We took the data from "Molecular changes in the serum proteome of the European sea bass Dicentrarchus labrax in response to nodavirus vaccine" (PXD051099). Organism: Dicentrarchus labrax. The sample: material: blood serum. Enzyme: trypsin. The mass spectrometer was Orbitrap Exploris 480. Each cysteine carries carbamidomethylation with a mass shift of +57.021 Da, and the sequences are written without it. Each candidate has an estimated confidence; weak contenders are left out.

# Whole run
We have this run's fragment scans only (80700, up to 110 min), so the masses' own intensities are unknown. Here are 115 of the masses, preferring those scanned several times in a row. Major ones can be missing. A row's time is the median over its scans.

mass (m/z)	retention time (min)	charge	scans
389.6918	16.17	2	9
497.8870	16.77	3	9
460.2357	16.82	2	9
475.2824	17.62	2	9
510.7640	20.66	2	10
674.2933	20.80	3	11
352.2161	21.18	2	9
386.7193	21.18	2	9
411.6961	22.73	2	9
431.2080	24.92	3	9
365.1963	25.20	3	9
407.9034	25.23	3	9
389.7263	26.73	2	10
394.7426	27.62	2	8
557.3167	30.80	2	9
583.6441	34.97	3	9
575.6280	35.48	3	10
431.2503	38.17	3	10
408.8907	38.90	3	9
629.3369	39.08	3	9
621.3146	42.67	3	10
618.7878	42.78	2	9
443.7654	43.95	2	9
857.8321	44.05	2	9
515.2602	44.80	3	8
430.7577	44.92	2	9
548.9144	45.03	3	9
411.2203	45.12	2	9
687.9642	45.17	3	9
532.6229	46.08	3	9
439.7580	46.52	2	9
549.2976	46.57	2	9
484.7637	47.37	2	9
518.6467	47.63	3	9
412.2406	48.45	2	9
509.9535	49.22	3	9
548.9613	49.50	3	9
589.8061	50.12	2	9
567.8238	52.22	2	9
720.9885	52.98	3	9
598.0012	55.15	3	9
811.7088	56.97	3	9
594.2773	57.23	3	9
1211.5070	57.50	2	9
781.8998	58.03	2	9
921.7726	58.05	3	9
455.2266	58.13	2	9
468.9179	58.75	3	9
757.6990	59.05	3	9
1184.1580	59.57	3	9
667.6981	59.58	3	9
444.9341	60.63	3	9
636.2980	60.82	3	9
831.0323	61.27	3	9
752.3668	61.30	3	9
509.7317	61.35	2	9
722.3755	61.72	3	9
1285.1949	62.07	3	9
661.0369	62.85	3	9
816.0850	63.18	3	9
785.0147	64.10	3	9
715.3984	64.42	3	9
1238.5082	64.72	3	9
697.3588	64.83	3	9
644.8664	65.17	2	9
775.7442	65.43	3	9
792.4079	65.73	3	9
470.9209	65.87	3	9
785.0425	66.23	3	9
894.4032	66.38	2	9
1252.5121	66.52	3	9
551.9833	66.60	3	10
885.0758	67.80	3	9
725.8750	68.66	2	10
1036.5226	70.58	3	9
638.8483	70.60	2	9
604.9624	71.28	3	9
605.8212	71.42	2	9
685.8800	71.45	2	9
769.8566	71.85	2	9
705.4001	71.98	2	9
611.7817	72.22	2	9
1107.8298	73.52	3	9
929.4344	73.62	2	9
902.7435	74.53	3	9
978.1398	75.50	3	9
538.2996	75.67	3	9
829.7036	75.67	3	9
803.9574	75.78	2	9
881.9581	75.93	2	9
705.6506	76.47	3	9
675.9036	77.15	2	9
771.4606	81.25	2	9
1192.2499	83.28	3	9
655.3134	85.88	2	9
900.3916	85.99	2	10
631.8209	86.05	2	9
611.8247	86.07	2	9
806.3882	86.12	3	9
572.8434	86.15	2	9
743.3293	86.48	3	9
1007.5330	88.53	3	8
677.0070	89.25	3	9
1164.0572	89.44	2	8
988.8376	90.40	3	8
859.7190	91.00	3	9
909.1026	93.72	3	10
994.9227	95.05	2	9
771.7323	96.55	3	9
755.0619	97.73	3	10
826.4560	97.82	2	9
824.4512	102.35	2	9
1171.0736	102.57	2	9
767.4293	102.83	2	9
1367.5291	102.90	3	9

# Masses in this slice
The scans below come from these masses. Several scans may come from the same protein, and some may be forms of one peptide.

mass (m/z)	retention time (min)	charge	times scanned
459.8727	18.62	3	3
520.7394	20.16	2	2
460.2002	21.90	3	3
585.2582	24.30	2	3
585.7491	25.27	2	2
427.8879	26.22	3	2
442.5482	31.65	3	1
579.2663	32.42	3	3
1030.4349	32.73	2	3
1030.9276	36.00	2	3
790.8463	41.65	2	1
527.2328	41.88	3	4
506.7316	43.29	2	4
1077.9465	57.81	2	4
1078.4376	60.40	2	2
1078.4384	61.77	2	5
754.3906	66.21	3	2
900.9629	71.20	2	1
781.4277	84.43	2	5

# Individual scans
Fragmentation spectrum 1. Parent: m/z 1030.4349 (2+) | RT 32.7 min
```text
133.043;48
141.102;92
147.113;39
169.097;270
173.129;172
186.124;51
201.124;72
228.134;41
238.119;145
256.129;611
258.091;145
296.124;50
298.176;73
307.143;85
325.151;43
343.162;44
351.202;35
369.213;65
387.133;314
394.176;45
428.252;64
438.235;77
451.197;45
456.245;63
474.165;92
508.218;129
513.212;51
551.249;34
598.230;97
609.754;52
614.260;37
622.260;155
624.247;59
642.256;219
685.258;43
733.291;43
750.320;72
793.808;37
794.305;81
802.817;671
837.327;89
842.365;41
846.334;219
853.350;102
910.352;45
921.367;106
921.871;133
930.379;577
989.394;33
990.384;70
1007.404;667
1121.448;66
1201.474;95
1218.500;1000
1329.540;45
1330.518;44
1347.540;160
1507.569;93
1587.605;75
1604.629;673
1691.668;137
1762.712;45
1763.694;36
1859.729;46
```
Peptide call: SLPASPCEPNPCQNGGSCK
Assignment confidence: high, 99%
Fragment ions: 1218.500 y_11+ | 1604.629 y_14+ | 802.817 y_14++ | 1007.404 y_9+ | 256.129 PAS internal | 930.379 y_17++ | 387.133 PCE internal | 169.097 PA internal | 642.256 PASPCE internal | 846.334 y_15++ | 173.129 a_2+ | 1347.540 y_12+ | 622.260 y_6+ | 238.119 PAS-H2O internal | 258.091 PC internal | 1691.668 y_15+ | 921.871 y_17-NH3++ | 508.218 y_5+ | 921.367 y_17-H2O++ | 598.230 PCEPN internal | 1201.474 y_11-NH3+ | 1507.569 y_13+ | 141.102 PA-CO internal | 474.165 SPCE internal | 837.327 y_15-H2O++ | 307.143 y_2+ | 794.305 y_14-NH3++ | 438.235 b_5-H2O+ | 1587.605 y_14-NH3+ | 298.176 b_3+ | 750.320 y_7+ | 201.124 b_2+ | 990.384 y_9-NH3+ | 1121.448 y_10+ | 369.213 b_4+ | 428.252 a_5+ | 456.245 b_5+ | 609.754 y_11++ | 513.212 PASPC internal | 133.043 immonium C(cam) | 451.197 y_4+ | 910.352 y_8+ | 394.176 y_3+ | 1329.540 y_12-H2O+ | 1330.518 y_12-NH3+ | 733.291 y_7-NH3+ | 842.365 b_8+ | 147.113 y_1+ | 793.808 y_14-H2O++ | 351.202 b_4-H2O+ | 989.394 y_9-H2O+

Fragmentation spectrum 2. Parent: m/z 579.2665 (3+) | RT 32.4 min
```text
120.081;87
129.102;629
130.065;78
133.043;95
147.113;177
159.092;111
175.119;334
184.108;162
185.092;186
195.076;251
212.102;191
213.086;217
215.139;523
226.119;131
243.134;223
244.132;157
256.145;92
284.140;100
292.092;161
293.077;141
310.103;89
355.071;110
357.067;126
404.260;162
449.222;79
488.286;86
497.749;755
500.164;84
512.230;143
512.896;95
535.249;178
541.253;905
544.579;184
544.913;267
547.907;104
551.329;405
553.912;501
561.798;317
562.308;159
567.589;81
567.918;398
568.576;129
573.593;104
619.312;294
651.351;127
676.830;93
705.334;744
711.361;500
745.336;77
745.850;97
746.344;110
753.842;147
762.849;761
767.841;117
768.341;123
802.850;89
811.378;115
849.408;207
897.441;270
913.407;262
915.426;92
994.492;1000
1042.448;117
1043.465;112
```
Peptide call: NPDGDDKPWCFTKR
Assignment confidence: high, 99%
Fragment ions: 994.492 y_7+ | 541.253 y_13+++ | 762.849 y_12++ | 497.749 y_7++ | 705.334 y_11++ | 711.361 y_5+ | 551.329 y_4+ | 175.119 y_1+ | 561.798 y_8++ | 619.312 y_9++ | 897.441 y_6+ | 195.076 b_2-NH3+ | 213.086 PD internal | 212.102 b_2+ | 185.092 PD-CO internal | 404.260 y_3+ | 184.108 a_2+ | 753.842 y_12-H2O++ | 811.378 y_13++ | 159.092 immonium W | 573.593 precursor-NH3+++ | 284.140 PW internal | 133.043 immonium C(cam) | 676.830 y_10++ | 256.145 PW-CO internal | 310.103 b_3-NH3+ | 120.081 immonium F | 500.164 PDGDD internal | 449.222 y_6++

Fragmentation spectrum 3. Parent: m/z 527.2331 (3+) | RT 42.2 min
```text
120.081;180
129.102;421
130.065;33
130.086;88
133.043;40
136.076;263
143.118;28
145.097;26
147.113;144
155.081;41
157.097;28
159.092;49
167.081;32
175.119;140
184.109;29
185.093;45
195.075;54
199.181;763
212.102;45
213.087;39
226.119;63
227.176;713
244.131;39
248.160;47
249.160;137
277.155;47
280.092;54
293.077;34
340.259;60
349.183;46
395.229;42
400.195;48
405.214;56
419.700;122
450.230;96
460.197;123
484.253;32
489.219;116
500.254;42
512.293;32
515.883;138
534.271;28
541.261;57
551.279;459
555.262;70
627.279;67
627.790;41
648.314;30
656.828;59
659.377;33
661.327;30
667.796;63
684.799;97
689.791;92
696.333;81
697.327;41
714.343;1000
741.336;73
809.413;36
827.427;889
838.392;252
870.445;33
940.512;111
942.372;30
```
Compared with scan 2, this peptide measures about 156.10 Da lighter. Recurring here: that scan's b_2+. Moved by the same mass: that scan's y_3+ to 248.160 (y_2+ here), y_4+ to 395.229 (y_3+ here), y_5+ to 555.262 (y_4+ here), y_6+ to 741.336 (y_5+ here), y_7+ to 838.392 (y_6+ here).
Peptide call: NPDGDDKPWCFTK
Assignment confidence: high, 99%
Fragment ions: 129.102 y_1-H2O+ | 838.392 y_6+ | 120.081 immonium F | 147.113 y_1+ | 419.700 y_6++ | 489.219 y_12+++ | 684.799 y_11++ | 130.086 y_1-NH3+ | 741.336 y_5+ | 555.262 y_4+ | 627.279 y_10++ | 541.261 y_8++ | 195.075 b_2-NH3+ | 159.092 immonium W | 248.160 y_2+ | 212.102 b_2+ | 395.229 y_3+ | 133.043 immonium C(cam) | 184.109 a_2+

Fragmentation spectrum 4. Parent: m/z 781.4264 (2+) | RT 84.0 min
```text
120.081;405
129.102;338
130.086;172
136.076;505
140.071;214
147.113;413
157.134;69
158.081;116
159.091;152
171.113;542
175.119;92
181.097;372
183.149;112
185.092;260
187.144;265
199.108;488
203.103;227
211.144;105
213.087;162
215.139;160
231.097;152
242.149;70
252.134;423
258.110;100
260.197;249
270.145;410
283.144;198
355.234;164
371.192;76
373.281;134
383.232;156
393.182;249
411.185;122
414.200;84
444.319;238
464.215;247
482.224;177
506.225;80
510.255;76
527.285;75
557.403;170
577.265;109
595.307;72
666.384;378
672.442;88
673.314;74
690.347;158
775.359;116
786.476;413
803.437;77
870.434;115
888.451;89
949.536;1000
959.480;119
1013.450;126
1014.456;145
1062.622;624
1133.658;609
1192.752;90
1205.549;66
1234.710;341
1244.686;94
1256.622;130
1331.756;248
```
Peptide call: ETPTALYNDIALLK
Assignment confidence: high, 99%
Fragment ions: 949.536 y_8+ | 1062.622 y_9+ | 1133.658 y_10+ | 171.113 TP-CO internal | 136.076 immonium Y | 199.108 TP internal | 252.134 PTA-H2O internal | 147.113 y_1+ | 786.476 y_7+ | 270.145 PTA internal | 666.384 y_12++ | 181.097 TP-H2O internal | 1234.710 y_11+ | 129.102 y_1-H2O+ | 260.197 y_2+ | 1331.756 y_12+ | 444.319 y_4+ | 203.103 a_2+ | 482.224 b_5-H2O+ | 130.086 y_1-NH3+ | 557.403 y_5+ | 213.087 b_2-H2O+ | 383.232 PTAL internal | 231.097 b_2+ | 373.281 y_3+ | 411.185 b_4-H2O+ | 414.200 NDIA internal | 506.225 LYND internal | 371.192 TPTA internal | 595.307 b_6-H2O+

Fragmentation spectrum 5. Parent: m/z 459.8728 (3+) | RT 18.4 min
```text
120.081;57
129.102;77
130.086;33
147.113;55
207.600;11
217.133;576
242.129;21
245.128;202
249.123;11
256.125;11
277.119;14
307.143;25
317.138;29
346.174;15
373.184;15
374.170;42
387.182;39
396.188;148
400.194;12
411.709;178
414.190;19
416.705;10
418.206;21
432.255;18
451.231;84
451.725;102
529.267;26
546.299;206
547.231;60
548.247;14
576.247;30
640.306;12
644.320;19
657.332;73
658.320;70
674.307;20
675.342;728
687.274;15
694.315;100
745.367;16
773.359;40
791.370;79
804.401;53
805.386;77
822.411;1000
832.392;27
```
Peptide call: CRPPYQGPDCK
Assignment confidence: fairly high, 90%
Fragment ions: 129.102 y_1-H2O+ | 147.113 y_1+ | 130.086 y_1-NH3+ | 576.247 y_5+ | 317.138 b_2+ | 307.143 y_2+ | 674.307 b_5+ | 414.190 b_3+ | 687.274 y_6-NH3+ | 256.125 b_4++ | 207.600 b_3++

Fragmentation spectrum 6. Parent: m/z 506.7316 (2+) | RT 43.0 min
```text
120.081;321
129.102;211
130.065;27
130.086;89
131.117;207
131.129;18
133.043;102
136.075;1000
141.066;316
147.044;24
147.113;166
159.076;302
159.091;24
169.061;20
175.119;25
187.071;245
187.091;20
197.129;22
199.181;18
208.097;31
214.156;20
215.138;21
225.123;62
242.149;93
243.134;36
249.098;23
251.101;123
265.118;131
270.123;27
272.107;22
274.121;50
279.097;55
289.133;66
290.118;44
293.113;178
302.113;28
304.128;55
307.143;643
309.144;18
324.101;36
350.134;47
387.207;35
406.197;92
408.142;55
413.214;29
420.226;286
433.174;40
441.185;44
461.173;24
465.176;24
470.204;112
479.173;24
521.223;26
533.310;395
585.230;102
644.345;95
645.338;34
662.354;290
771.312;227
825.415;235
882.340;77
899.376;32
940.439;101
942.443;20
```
Peptide call: LQWDYCK
Assignment confidence: high, 99%
Fragment ions: 136.075 immonium Y | 307.143 y_2+ | 771.312 y_5+ | 129.102 y_1-H2O+ | 147.113 y_1+ | 470.204 y_3+ | 133.043 immonium C(cam) | 585.230 y_4+ | 242.149 b_2+ | 130.086 y_1-NH3+ | 882.340 y_6-NH3+ | 289.133 y_2-H2O+ | 225.123 b_2-NH3+ | 290.118 y_2-NH3+ | 441.185 y_6-H2O++ | 899.376 y_6+ | 159.091 immonium W | 465.176 WDY internal | 214.156 a_2+

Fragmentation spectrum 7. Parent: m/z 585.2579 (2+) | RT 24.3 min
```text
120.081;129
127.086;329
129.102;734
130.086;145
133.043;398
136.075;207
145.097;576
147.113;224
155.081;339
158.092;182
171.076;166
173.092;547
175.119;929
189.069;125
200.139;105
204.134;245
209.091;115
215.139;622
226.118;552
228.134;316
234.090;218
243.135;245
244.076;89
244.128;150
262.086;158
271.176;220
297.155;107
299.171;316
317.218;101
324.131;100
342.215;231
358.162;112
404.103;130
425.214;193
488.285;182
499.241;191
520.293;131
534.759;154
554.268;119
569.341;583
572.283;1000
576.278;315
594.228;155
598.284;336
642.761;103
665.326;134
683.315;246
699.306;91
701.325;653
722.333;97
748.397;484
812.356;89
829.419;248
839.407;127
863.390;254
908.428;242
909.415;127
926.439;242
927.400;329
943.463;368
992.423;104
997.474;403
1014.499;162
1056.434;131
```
Peptide call: CTCPNGYIGK
Assignment confidence: high, 99%
Fragment ions: 129.102 y_1-H2O+ | 748.397 y_7+ | 133.043 a_1+ | 204.134 y_2+ | 908.428 y_8+ | 147.113 y_1+ | 234.090 a_2+ | 136.075 immonium Y | 262.086 b_2+ | 130.086 y_1-NH3+ | 404.103 b_3-H2O+ | 317.218 y_3+ | 244.076 b_2-H2O+

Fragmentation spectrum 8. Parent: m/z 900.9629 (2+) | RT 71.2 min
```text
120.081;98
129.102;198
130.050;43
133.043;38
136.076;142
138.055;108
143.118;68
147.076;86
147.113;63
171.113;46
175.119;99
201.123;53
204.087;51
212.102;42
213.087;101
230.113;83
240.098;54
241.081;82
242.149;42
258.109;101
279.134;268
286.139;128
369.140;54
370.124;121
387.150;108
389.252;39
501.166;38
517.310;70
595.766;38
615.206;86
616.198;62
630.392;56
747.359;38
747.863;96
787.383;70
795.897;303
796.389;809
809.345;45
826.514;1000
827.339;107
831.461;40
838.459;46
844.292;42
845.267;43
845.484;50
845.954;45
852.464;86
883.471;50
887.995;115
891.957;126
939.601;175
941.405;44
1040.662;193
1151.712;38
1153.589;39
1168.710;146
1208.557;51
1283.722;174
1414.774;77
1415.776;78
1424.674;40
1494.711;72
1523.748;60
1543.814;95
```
Peptide call: QEEMDQTIPVIQTIR
Assignment confidence: high, 99%
Fragment ions: 826.514 y_7+ | 1040.662 y_9+ | 939.601 y_8+ | 1283.722 y_11+ | 1168.710 y_10+ | 891.957 precursor-H2O++ | 370.124 b_3-NH3+ | 387.150 b_3+ | 258.109 b_2+ | 175.119 y_1+ | 1543.814 y_13+ | 615.206 b_5-H2O+ | 230.113 a_2+ | 241.081 b_2-NH3+ | 1415.776 y_12+ isotope | 1414.774 y_12+ | 517.310 y_4+ | 616.198 b_5-NH3+ | 630.392 y_5+ | 369.140 b_3-H2O+ | 240.098 b_2-H2O+ | 242.149 IQ internal | 389.252 y_3+ | 501.166 b_4-NH3+

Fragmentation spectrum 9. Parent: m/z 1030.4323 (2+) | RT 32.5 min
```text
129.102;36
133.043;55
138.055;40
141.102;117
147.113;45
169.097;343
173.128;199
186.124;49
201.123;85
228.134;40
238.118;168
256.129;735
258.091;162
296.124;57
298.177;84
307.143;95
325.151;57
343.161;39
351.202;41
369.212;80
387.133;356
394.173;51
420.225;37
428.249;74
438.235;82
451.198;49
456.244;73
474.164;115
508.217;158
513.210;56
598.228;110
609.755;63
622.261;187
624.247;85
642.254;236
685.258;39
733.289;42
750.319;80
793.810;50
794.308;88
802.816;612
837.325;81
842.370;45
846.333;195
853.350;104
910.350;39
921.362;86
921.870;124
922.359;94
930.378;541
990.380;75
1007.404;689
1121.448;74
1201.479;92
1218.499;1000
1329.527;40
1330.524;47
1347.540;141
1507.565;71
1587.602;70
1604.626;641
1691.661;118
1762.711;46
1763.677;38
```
The same precursor as scan 1 and at about the same time. The peaks in common include that scan's y_11++, y_12+, y_13+, y_14+, y_14++, y_15+, y_15++ and y_17++.
Peptide call: SLPASPCEPNPCQNGGSCK
Assignment confidence: high, 99%
Fragment ions: 1218.499 y_11+ | 256.129 PAS internal | 1007.404 y_9+ | 1604.626 y_14+ | 802.816 y_14++ | 930.378 y_17++ | 387.133 PCE internal | 169.097 PA internal | 642.254 PASPCE internal | 173.128 a_2+ | 846.333 y_15++ | 622.261 y_6+ | 238.118 PAS-H2O internal | 258.091 PC internal | 508.217 y_5+ | 1347.540 y_12+ | 921.870 y_17-NH3++ | 1691.661 y_15+ | 141.102 PA-CO internal | 474.164 SPCE internal | 598.228 PCEPN internal | 307.143 y_2+ | 1201.479 y_11-NH3+ | 794.308 y_14-NH3++ | 201.123 b_2+ | 298.177 b_3+ | 438.235 b_5-H2O+ | 837.325 y_15-H2O++ | 750.319 y_7+ | 369.212 b_4+ | 990.380 y_9-NH3+ | 428.249 a_5+ | 1121.448 y_10+ | 456.244 b_5+ | 1507.565 y_13+ | 1587.602 y_14-NH3+ | 609.755 y_11++ | 513.210 PASPC internal | 133.043 immonium C(cam) | 394.173 y_3+ | 793.810 y_14-H2O++ | 451.198 y_4+ | 1330.524 y_12-NH3+ | 842.370 b_8+ | 147.113 y_1+ | 733.289 y_7-NH3+ | 351.202 b_4-H2O+ | 1329.527 y_12-H2O+ | 910.350 y_8+ | 129.102 y_1-H2O+

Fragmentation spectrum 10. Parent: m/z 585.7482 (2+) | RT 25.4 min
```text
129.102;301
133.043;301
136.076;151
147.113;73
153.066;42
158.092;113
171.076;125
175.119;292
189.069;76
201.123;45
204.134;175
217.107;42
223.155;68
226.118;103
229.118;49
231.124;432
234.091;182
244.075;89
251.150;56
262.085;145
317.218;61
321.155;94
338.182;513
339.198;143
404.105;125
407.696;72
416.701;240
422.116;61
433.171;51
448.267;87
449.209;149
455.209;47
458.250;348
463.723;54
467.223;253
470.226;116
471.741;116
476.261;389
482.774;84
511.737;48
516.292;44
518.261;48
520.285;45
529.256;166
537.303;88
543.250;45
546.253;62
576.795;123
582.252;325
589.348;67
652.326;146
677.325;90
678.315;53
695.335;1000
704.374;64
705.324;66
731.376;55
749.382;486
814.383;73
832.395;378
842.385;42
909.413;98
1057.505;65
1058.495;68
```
Against scan 7, this peptide measures about 0.98 Da heavier. The peaks in common include scan 7's b_2+, y_1+, y_2+ and y_3+. Shifted by that mass: that scan's y_7+ to 749.382, y_8+ to 909.413.
Peptide call: CTCPN[Deamidated]GYIGK
Assignment confidence: high, 99%
Fragment ions: 749.382 y_7+ | 129.102 y_1-H2O+ | 133.043 a_1+ | 234.091 a_2+ | 204.134 y_2+ | 136.076 immonium Y | 652.326 y_6+ | 262.085 b_2+ | 404.105 b_3-H2O+ | 909.413 y_8+ | 244.075 b_2-H2O+ | 537.303 y_5+ | 147.113 y_1+ | 546.253 PN[Deamidated]GYI internal | 422.116 b_3+ | 317.218 y_3+ | 433.171 PN[Deamidated]GY internal | 455.209 y_8++

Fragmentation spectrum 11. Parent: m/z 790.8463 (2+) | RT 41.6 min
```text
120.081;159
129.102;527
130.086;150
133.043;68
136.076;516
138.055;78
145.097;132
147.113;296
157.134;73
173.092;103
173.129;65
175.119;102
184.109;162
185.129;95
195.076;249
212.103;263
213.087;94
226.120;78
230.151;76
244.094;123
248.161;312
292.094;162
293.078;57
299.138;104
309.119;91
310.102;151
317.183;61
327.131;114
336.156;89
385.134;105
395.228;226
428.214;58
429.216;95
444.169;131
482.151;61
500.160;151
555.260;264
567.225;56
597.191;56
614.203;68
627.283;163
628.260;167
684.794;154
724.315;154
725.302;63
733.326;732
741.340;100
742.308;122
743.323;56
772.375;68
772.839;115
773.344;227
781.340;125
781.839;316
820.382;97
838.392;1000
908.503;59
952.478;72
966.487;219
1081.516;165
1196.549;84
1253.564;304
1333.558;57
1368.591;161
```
Peptide call: NPDGDDKPWCFTK via the M+1 peak
Assignment confidence: high, 99%
Fragment ions: 838.392 y_6+ | 733.326 y_12++ | 129.102 y_1-H2O+ | 781.839 precursor-NH3++ | 248.161 y_2+ | 1253.564 y_10+ | 147.113 y_1+ | 555.260 y_4+ | 212.103 b_2+ | 195.076 b_2-NH3+ | 395.228 y_3+ | 966.487 y_7+ | 628.260 PDGDDK internal | 1081.516 y_8+ | 627.283 y_10++ | 184.109 a_2+ | 1368.591 y_11+ | 120.081 immonium F | 724.315 y_5-NH3+ | 684.794 y_11++ | 500.160 PDGDD internal | 310.102 b_3-NH3+ | 130.086 y_1-NH3+ | 444.169 PWC internal | 781.340 precursor-H2O++ | 742.308 b_7+ | 327.131 b_3+ | 385.134 PDGD internal | 299.138 a_3+ | 741.340 y_5+ | 820.382 y_6-H2O+ | 213.087 PD internal | 309.119 b_3-H2O+ | 1196.549 y_9+ | 230.151 y_2-H2O+ | 614.203 b_6+ | 133.043 immonium C(cam) | 482.151 b_5-NH3+

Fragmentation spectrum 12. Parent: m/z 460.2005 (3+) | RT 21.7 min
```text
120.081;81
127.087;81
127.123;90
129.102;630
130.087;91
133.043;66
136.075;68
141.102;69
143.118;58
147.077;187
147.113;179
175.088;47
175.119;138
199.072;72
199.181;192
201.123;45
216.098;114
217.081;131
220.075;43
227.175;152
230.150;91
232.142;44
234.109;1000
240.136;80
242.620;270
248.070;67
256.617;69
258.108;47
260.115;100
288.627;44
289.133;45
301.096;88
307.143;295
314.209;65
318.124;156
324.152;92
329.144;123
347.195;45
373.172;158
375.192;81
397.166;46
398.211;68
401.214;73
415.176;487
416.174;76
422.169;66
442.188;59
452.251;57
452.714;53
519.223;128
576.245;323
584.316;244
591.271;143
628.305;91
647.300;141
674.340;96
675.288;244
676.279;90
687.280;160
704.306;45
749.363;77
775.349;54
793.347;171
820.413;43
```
Relative to scan 5, this peptide measures about 0.98 Da heavier. Shared peaks include that scan's y_1+, y_2+ and y_5+. Shifted by that mass, divided by the ion's charge: that scan's b_2+ to 318.124, b_3+ to 415.176, b_4++ to 256.617, b_5+ to 675.288.
Peptide call: CR[Deamidated]PPYQGPDCK
Assignment confidence: fairly high, 90%
Fragment ions: 129.102 y_1-H2O+ | 415.176 b_3+ | 576.245 y_5+ | 307.143 y_2+ | 675.288 b_5+ | 147.113 y_1+ | 687.280 y_6-NH3+ | 318.124 b_2+ | 647.300 a_5+ | 519.223 y_4+ | 329.144 b_5-H2O++ | 260.115 y_4++ | 130.087 y_1-NH3+ | 301.096 b_2-NH3+ | 256.617 b_4++ | 136.075 immonium Y | 422.169 y_3+ | 133.043 a_1+ | 397.166 b_3-H2O+ | 704.306 y_6+ | 289.133 y_2-H2O+ | 288.627 y_5++

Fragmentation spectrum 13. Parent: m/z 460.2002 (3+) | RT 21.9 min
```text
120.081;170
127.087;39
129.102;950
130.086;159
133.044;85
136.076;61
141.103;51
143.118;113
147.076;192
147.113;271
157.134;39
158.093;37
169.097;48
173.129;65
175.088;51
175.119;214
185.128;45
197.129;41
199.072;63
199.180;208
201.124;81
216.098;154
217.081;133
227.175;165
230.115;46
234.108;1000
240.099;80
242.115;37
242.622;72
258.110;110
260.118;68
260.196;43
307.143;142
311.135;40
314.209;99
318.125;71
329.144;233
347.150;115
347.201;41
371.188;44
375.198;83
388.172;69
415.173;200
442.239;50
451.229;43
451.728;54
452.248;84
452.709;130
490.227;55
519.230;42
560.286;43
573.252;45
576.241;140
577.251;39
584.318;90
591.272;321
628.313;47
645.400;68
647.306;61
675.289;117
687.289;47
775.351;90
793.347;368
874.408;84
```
The same precursor as scan 12 and at about the same time. Recurring here: that scan's b_2+, b_3+, b_5+, y_1+, y_2+, y_4+, y_4++ and y_5+.
Peptide call: CR[Deamidated]PPYQGPDCK
Assignment confidence: fairly high, 85%
Not ruled out: anything else (very low, 15%)
Fragment ions: 129.102 y_1-H2O+ | 147.113 y_1+ | 329.144 b_5-H2O++ | 415.173 b_3+ | 130.086 y_1-NH3+ | 307.143 y_2+ | 576.241 y_5+ | 675.289 b_5+ | 133.044 a_1+ | 318.125 b_2+ | 260.118 y_4++ | 136.076 immonium Y | 687.289 y_6-NH3+ | 519.230 y_4+

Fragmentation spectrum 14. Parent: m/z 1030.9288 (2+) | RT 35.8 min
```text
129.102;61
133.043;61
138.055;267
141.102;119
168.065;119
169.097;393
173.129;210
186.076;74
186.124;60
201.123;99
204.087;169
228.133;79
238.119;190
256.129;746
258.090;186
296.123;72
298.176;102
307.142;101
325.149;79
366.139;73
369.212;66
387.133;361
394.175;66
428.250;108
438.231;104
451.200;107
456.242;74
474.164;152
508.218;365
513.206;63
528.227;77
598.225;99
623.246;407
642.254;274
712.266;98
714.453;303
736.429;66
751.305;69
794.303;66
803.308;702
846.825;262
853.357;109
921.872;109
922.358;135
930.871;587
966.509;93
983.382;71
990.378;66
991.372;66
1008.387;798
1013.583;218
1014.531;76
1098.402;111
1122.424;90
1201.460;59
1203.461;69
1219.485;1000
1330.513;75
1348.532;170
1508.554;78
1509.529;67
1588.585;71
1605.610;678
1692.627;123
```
Compared with scan 1, the neutral mass is about 0.99 Da heavier. Shared peaks include scan 1's b_2+, b_3+, b_4+, b_5+, y_2+, y_3+, y_4+ and y_5+. Shifted by that mass: scan 1's y_6+ to 623.246, y_7+ to 751.305, y_9+ to 1008.387, y_10+ to 1122.424, y_11+ to 1219.485.
Peptide call: SLPASPCEPNPCQN[Deamidated]GGSCK
Assignment confidence: high, 99%
Fragment ions: 1219.485 y_11+ | 1008.387 y_9+ | 256.129 PAS internal | 803.308 y_14++ | 1605.610 y_14+ | 930.871 y_17++ | 623.246 y_6+ | 169.097 PA internal | 508.218 y_5+ | 387.133 PCE internal | 642.254 PASPCE internal | 846.825 y_15++ | 173.129 a_2+ | 238.119 PAS-H2O internal | 258.090 PC internal | 1348.532 y_12+ | 474.164 SPCE internal | 922.358 y_17-NH3++ | 1692.627 y_15+ | 141.102 PA-CO internal | 921.872 y_17-H2O++ | 428.250 a_5+ | 451.200 y_4+ | 438.231 b_5-H2O+ | 298.176 b_3+ | 307.142 y_2+ | 598.225 PCEPN internal | 201.123 b_2+ | 1122.424 y_10+ | 1508.554 y_13+ | 1330.513 y_12-H2O+ | 456.242 b_5+ | 1588.585 y_14-NH3+ | 751.305 y_7+ | 794.303 y_14-H2O++ | 394.175 y_3+ | 991.372 y_9-NH3+ | 369.212 b_4+ | 990.378 y_9-H2O+ | 133.043 immonium C(cam) | 129.102 y_1-H2O+ | 1201.460 y_11-H2O+

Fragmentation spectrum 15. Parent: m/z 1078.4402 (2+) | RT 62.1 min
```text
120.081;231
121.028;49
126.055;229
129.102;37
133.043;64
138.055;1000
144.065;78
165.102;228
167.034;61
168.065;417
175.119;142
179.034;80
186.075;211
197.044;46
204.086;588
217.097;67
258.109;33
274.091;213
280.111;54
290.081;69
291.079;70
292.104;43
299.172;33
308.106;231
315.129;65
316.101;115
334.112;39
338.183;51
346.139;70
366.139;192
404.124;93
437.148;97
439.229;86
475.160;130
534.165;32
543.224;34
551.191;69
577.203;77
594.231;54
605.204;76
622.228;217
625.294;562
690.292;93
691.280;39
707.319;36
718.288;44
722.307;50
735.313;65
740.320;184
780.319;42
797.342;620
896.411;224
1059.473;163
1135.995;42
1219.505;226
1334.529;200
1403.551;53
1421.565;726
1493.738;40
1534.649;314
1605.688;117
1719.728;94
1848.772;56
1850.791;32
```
Peptide call: FCENALSDCYVGN[Deamidated]GETYR
Assignment confidence: high, 99%
Fragment ions: 1421.565 y_12+ | 797.342 y_7+ | 625.294 y_5+ | 1534.649 y_13+ | 308.106 b_2+ | 120.081 immonium F | 1219.505 y_10+ | 896.411 y_8+ | 622.228 b_5+ | 1334.529 y_11+ | 740.320 y_6+ | 1059.473 y_9+ | 175.119 y_1+ | 475.160 CENA internal | 1605.688 y_14+ | 437.148 b_3+ | 1719.728 y_15+ | 404.124 CEN internal | 439.229 y_3+ | 605.204 b_5-NH3+ | 551.191 b_4+ | 290.081 CE internal | 315.129 ENA internal | 735.313 b_6+ | 133.043 immonium C(cam) | 1848.772 y_16+ | 594.231 a_5+ | 280.111 a_2+ | 1403.551 y_12-H2O+ | 338.183 y_2+ | 722.307 y_6-H2O+ | 718.288 b_6-NH3+ | 780.319 y_7-NH3+ | 707.319 a_6+ | 299.172 NAL internal | 534.165 b_4-NH3+

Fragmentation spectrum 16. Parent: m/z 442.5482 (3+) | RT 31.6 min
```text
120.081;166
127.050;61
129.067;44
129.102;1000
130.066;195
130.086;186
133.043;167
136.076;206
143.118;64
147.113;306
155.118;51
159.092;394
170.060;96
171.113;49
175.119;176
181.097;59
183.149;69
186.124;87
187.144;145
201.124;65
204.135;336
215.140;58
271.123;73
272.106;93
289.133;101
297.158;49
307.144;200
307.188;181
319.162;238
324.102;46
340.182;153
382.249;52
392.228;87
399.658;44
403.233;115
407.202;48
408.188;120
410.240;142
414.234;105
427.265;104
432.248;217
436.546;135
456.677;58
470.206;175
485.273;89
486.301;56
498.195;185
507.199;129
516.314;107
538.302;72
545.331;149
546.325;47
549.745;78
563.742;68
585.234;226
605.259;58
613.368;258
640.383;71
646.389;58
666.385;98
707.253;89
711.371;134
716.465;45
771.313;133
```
Relative to scan 6, this peptide measures about 313.17 Da heavier. Recurring here: scan 6's y_1+, y_2+, y_3+, y_4+ and y_5+.
Peptide call: QGKLQWDYCK
Assignment confidence: high, 99%
Fragment ions: 129.102 y_1-H2O+ | 159.092 immonium W | 147.113 y_1+ | 585.234 y_4+ | 136.076 immonium Y | 307.144 y_2+ | 130.086 y_1-NH3+ | 470.206 y_3+ | 133.043 immonium C(cam) | 410.240 b_4-NH3+ | 436.546 precursor-H2O+++ | 771.313 y_5+ | 427.265 b_4+ | 289.133 y_2-H2O+ | 538.302 b_5-NH3+ | 297.158 b_3-NH3+

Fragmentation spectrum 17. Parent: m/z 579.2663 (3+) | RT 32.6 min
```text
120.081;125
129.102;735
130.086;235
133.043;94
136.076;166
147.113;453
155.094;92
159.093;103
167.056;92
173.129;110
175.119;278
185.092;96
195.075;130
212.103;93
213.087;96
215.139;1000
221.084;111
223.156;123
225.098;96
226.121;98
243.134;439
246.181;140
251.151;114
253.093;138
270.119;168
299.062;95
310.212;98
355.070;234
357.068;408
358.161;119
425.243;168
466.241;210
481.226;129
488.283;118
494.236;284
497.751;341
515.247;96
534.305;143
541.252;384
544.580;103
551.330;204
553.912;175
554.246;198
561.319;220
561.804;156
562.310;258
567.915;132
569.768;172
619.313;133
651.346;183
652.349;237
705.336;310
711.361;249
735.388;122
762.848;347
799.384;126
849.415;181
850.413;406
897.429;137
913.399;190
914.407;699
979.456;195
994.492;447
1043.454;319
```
The same precursor as scan 2 and at about the same time. Shared peaks include that scan's y_4+, y_5+, y_7+, y_7++, y_9++, y_11++, y_12++ and y_13+++.
Peptide call: NPDGDDKPWCFTKR
Assignment confidence: high, 99%
Fragment ions: 994.492 y_7+ | 541.252 y_13+++ | 762.848 y_12++ | 497.751 y_7++ | 705.336 y_11++ | 175.119 y_1+ | 711.361 y_5+ | 551.330 y_4+ | 534.305 y_4-NH3+ | 619.313 y_9++ | 195.075 b_2-NH3+ | 120.081 immonium F | 159.093 immonium W | 133.043 immonium C(cam) | 212.103 b_2+

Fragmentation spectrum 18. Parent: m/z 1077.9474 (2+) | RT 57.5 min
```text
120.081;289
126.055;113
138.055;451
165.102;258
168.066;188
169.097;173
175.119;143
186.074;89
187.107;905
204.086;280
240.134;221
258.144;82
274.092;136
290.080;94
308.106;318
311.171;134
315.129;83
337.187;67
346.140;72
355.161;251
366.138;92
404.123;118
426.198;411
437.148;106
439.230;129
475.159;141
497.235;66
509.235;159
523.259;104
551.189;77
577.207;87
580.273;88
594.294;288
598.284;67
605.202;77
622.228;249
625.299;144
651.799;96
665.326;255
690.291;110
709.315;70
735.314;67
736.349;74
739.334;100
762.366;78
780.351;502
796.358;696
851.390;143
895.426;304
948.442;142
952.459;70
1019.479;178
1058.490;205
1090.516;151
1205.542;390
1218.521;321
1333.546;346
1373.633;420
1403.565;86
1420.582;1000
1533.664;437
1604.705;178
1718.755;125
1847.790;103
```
Compared with scan 15, this peptide measures about 0.99 Da lighter. Recurring here: that scan's b_2+, b_3+, b_4+, b_5+, b_6+, y_1+, y_3+ and y_5+. Shifted by that mass: scan 15's y_6+ to 739.334, y_7+ to 796.358, y_8+ to 895.426, y_9+ to 1058.490, y_10+ to 1218.521.
Peptide call: FCENALSDCYVGNGETYR
Assignment confidence: high, 99%
Fragment ions: 1420.582 y_12+ | 796.358 y_7+ | 1533.664 y_13+ | 1333.546 y_11+ | 1218.521 y_10+ | 308.106 b_2+ | 895.426 y_8+ | 120.081 immonium F | 622.228 b_5+ | 1058.490 y_9+ | 1604.705 y_14+ | 625.299 y_5+ | 175.119 y_1+ | 475.159 CENA internal | 439.230 y_3+ | 1718.755 y_15+ | 404.123 CEN internal | 437.148 b_3+ | 1847.790 y_16+ | 739.334 y_6+ | 290.080 CE internal | 1403.565 y_12-NH3+ | 315.129 ENA internal | 551.189 b_4+ | 605.202 b_5-NH3+ | 735.314 b_6+

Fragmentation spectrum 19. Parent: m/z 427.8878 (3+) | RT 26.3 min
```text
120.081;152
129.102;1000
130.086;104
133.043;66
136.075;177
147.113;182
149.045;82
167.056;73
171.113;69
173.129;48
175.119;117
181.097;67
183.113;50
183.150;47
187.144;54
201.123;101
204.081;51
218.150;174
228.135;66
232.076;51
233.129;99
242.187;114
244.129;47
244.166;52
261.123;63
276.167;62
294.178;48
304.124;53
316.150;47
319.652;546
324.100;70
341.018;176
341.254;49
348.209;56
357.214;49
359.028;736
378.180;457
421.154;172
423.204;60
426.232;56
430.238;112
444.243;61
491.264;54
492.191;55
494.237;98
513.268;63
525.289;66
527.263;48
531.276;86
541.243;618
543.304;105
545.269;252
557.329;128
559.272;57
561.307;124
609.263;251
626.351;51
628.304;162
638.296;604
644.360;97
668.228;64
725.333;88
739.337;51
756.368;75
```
Peptide call: LKVTDSPYCAK
Assignment confidence: high, 99%
Fragment ions: 129.102 y_1-H2O+ | 541.243 y_4+ | 638.296 y_5+ | 319.652 y_5++ | 378.180 y_3+ | 147.113 y_1+ | 136.075 immonium Y | 218.150 y_2+ | 421.154 PYC internal | 557.329 b_5+ | 242.187 b_2+ | 130.086 y_1-NH3+ | 201.123 y_2-NH3+ | 644.360 b_6+ | 725.333 y_6+ | 133.043 immonium C(cam) | 444.243 KVTD internal | 559.272 b_10-H2O++ | 492.191 PYCA internal | 626.351 b_6-H2O+ | 341.254 b_3+ | 316.150 VTD internal

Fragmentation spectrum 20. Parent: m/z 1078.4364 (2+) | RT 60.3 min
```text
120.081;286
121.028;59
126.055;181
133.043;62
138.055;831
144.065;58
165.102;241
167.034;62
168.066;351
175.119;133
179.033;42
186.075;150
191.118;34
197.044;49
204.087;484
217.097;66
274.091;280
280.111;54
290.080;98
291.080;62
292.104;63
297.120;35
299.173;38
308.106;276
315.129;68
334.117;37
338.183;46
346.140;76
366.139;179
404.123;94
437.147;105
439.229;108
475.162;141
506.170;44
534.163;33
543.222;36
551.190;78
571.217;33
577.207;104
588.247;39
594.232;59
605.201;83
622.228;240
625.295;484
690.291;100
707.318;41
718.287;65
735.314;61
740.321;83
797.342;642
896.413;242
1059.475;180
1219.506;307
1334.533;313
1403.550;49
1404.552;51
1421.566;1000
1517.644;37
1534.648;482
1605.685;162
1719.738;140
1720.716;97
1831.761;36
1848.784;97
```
The same precursor as scan 15, but 2 min earlier. Shared peaks include scan 15's y_9+, y_10+, y_11+, y_12+, y_13+, y_14+, y_15+ and y_16+.
Peptide call: FCENALSDCYVGN[Deamidated]GETYR
Assignment confidence: high, 99%
Fragment ions: 1421.566 y_12+ | 797.342 y_7+ | 625.295 y_5+ | 1534.648 y_13+ | 1334.533 y_11+ | 1219.506 y_10+ | 120.081 immonium F | 308.106 b_2+ | 896.413 y_8+ | 622.228 b_5+ | 1059.475 y_9+ | 1605.685 y_14+ | 475.162 CENA internal | 1719.738 y_15+ | 175.119 y_1+ | 439.229 y_3+ | 437.147 b_3+ | 290.080 CE internal | 1848.784 y_16+ | 404.123 CEN internal | 605.201 b_5-NH3+ | 740.321 y_6+ | 551.190 b_4+ | 315.129 ENA internal | 718.287 b_6-NH3+ | 133.043 immonium C(cam) | 735.314 b_6+ | 594.232 a_5+ | 280.111 a_2+ | 1404.552 y_12-H2O+ isotope | 1403.550 y_12-H2O+ | 338.183 y_2+ | 707.318 a_6+ | 299.173 NAL internal | 297.120 ENA-H2O internal | 534.163 b_4-NH3+

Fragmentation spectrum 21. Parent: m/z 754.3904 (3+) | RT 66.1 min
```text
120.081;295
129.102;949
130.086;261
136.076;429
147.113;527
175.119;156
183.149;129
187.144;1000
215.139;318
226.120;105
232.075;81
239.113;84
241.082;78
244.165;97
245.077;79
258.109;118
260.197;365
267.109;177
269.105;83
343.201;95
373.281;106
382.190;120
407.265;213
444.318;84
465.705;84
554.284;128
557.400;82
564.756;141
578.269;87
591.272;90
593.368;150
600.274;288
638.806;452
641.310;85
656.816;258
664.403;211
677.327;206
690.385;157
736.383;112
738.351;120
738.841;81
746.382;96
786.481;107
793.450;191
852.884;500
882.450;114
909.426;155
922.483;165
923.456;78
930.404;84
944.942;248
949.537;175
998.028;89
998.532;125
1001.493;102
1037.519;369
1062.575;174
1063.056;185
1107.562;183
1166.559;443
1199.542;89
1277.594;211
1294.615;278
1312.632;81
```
Against scan 4, this peptide measures about 699.31 Da heavier. Recurring here: scan 4's y_1+, y_2+, y_3+, y_4+, y_5+, y_7+ and y_8+. Shifted by that mass: that scan's b_2+ to 930.404 (b_7+ here).
Peptide call: HENYRETPTALYNDIALLK
Assignment confidence: high, 99%
Fragment ions: 187.144 y_3++ | 129.102 y_1-H2O+ | 147.113 y_1+ | 852.884 b_14++ | 136.076 immonium Y | 260.197 y_2+ | 600.274 b_10++ | 1294.615 b_11-H2O+ | 130.086 y_1-NH3+ | 656.816 b_11++ | 944.942 b_16++ | 267.109 b_2+ | 949.537 y_8+ | 909.426 b_15++ | 564.756 b_9++ | 998.532 y_17++ isotope | 738.351 b_12++ | 786.481 y_7+ | 373.281 y_3+ | 1001.493 b_17++ | 591.272 b_10-H2O++ | 1199.542 b_10+ | 998.028 y_17++ | 239.113 a_2+ | 465.705 b_7++ | 930.404 b_7+ | 444.318 y_4+ | 557.400 y_5+ | 1312.632 b_11+
Probably co-isolated: TLQEDEEASVFLK, 2+, precursor 754.88. Ions: 215.139 b_2+ | 407.265 y_3+ | 593.368 y_5+ | 664.403 y_6+ | 793.450 y_7+ | 922.483 y_8+ | 1037.519 y_9+ | 1166.559 y_10+

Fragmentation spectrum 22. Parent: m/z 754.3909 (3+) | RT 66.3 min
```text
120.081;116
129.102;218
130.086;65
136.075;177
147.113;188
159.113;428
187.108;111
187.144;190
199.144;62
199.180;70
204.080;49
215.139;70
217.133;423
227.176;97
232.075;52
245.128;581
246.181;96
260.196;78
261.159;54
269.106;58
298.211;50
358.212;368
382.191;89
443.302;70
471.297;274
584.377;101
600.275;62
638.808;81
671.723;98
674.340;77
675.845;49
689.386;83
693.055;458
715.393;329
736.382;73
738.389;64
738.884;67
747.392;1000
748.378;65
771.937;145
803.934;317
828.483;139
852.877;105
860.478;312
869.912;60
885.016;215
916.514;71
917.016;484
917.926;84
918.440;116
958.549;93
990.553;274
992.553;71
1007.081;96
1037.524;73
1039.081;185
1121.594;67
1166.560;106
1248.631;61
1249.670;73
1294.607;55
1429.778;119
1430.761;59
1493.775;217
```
Same precursor as scan 21 and at about the same time. Recurring here: that scan's b_10++, b_14++, y_1+, y_2+ and y_3++.
Peptide call: HENYRETPTALYNDIALLK
Assignment confidence: fairly high, 90%
Fragment ions: 129.102 y_1-H2O+ | 187.144 y_3++ | 147.113 y_1+ | 136.075 immonium Y | 852.877 b_14++ | 260.196 y_2+ | 748.378 precursor-H2O+++ | 130.086 y_1-NH3+ | 600.275 b_10++ | 1294.607 b_11-H2O+

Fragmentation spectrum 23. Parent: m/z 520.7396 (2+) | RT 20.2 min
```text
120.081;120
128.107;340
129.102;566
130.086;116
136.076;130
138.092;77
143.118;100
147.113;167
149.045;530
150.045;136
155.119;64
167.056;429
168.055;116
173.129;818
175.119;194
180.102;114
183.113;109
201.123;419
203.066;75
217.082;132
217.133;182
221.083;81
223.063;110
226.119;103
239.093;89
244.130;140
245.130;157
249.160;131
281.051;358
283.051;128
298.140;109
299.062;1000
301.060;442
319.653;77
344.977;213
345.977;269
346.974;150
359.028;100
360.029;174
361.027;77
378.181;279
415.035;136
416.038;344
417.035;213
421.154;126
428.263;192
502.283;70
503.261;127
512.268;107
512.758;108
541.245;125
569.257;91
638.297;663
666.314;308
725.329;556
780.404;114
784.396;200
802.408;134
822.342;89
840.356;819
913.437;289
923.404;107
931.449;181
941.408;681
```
Against scan 19, this peptide measures about 241.18 Da lighter. The peaks in common include scan 19's y_1+, y_3+, y_4+, y_5+, y_5++ and y_6+.
Peptide call: VTDSPYCAK
Assignment confidence: high, 99%
Fragment ions: 840.356 y_7+ | 173.129 a_2+ | 941.408 y_8+ | 638.297 y_5+ | 129.102 y_1-H2O+ | 725.329 y_6+ | 201.123 b_2+ | 378.181 y_3+ | 147.113 y_1+ | 136.076 immonium Y | 421.154 PYC internal | 541.245 y_4+ | 130.086 y_1-NH3+ | 183.113 b_2-H2O+ | 298.140 b_3-H2O+ | 822.342 y_7-H2O+ | 319.653 y_5++

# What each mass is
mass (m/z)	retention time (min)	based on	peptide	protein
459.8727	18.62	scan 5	CRPPYQGPDCK	trypsin (A0A8C4DH66)
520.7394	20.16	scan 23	VTDSPYCAK	trypsin (A0A8C4DH66)
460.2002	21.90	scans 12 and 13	CR[Deamidated]PPYQGPDCK	trypsin (A0A8C4DH66)
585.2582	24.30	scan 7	CTCPNGYIGK	trypsin (A0A8C4DH66)
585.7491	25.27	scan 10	CTCPN[Deamidated]GYIGK	trypsin (A0A8C4DH66)
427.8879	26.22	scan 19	LKVTDSPYCAK	trypsin (A0A8C4DH66)
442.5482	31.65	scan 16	QGKLQWDYCK	trypsin (A0A8C4DH66)
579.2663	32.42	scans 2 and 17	NPDGDDKPWCFTKR	trypsin (A0A8C4DH66)
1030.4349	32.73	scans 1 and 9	SLPASPCEPNPCQNGGSCK	trypsin (A0A8C4DH66)
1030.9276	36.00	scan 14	SLPASPCEPNPCQN[Deamidated]GGSCK	trypsin (A0A8C4DH66)
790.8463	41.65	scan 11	NPDGDDKPWCFTK via the M+1 peak	trypsin (A0A8C4DH66)
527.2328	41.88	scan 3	NPDGDDKPWCFTK	trypsin (A0A8C4DH66)
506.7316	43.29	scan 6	LQWDYCK	trypsin (A0A8C4DH66)
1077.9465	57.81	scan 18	FCENALSDCYVGNGETYR	trypsin (A0A8C4DH66)
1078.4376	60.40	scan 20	FCENALSDCYVGN[Deamidated]GETYR	trypsin (A0A8C4DH66)
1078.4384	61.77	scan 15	FCENALSDCYVGN[Deamidated]GETYR	trypsin (A0A8C4DH66)
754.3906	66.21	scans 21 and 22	HENYRETPTALYNDIALLK	trypsin (A0A8C4DH66)
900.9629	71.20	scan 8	QEEMDQTIPVIQTIR	trypsin (A0A8C4DH66)
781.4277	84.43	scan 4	ETPTALYNDIALLK	trypsin (A0A8C4DH66)

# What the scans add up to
- Scans 1, 2, 3, 4, 5, 6, 7, 8, 9, 10, 11, 12, 13, 14, 15, 16, 17, 18, 19, 20, 21, 22 and 23: 13 peptides of trypsin (A0A8C4DH66). These scans cover residues 122-151, 159-186, 231-254 and 368-412 of its 542 residues.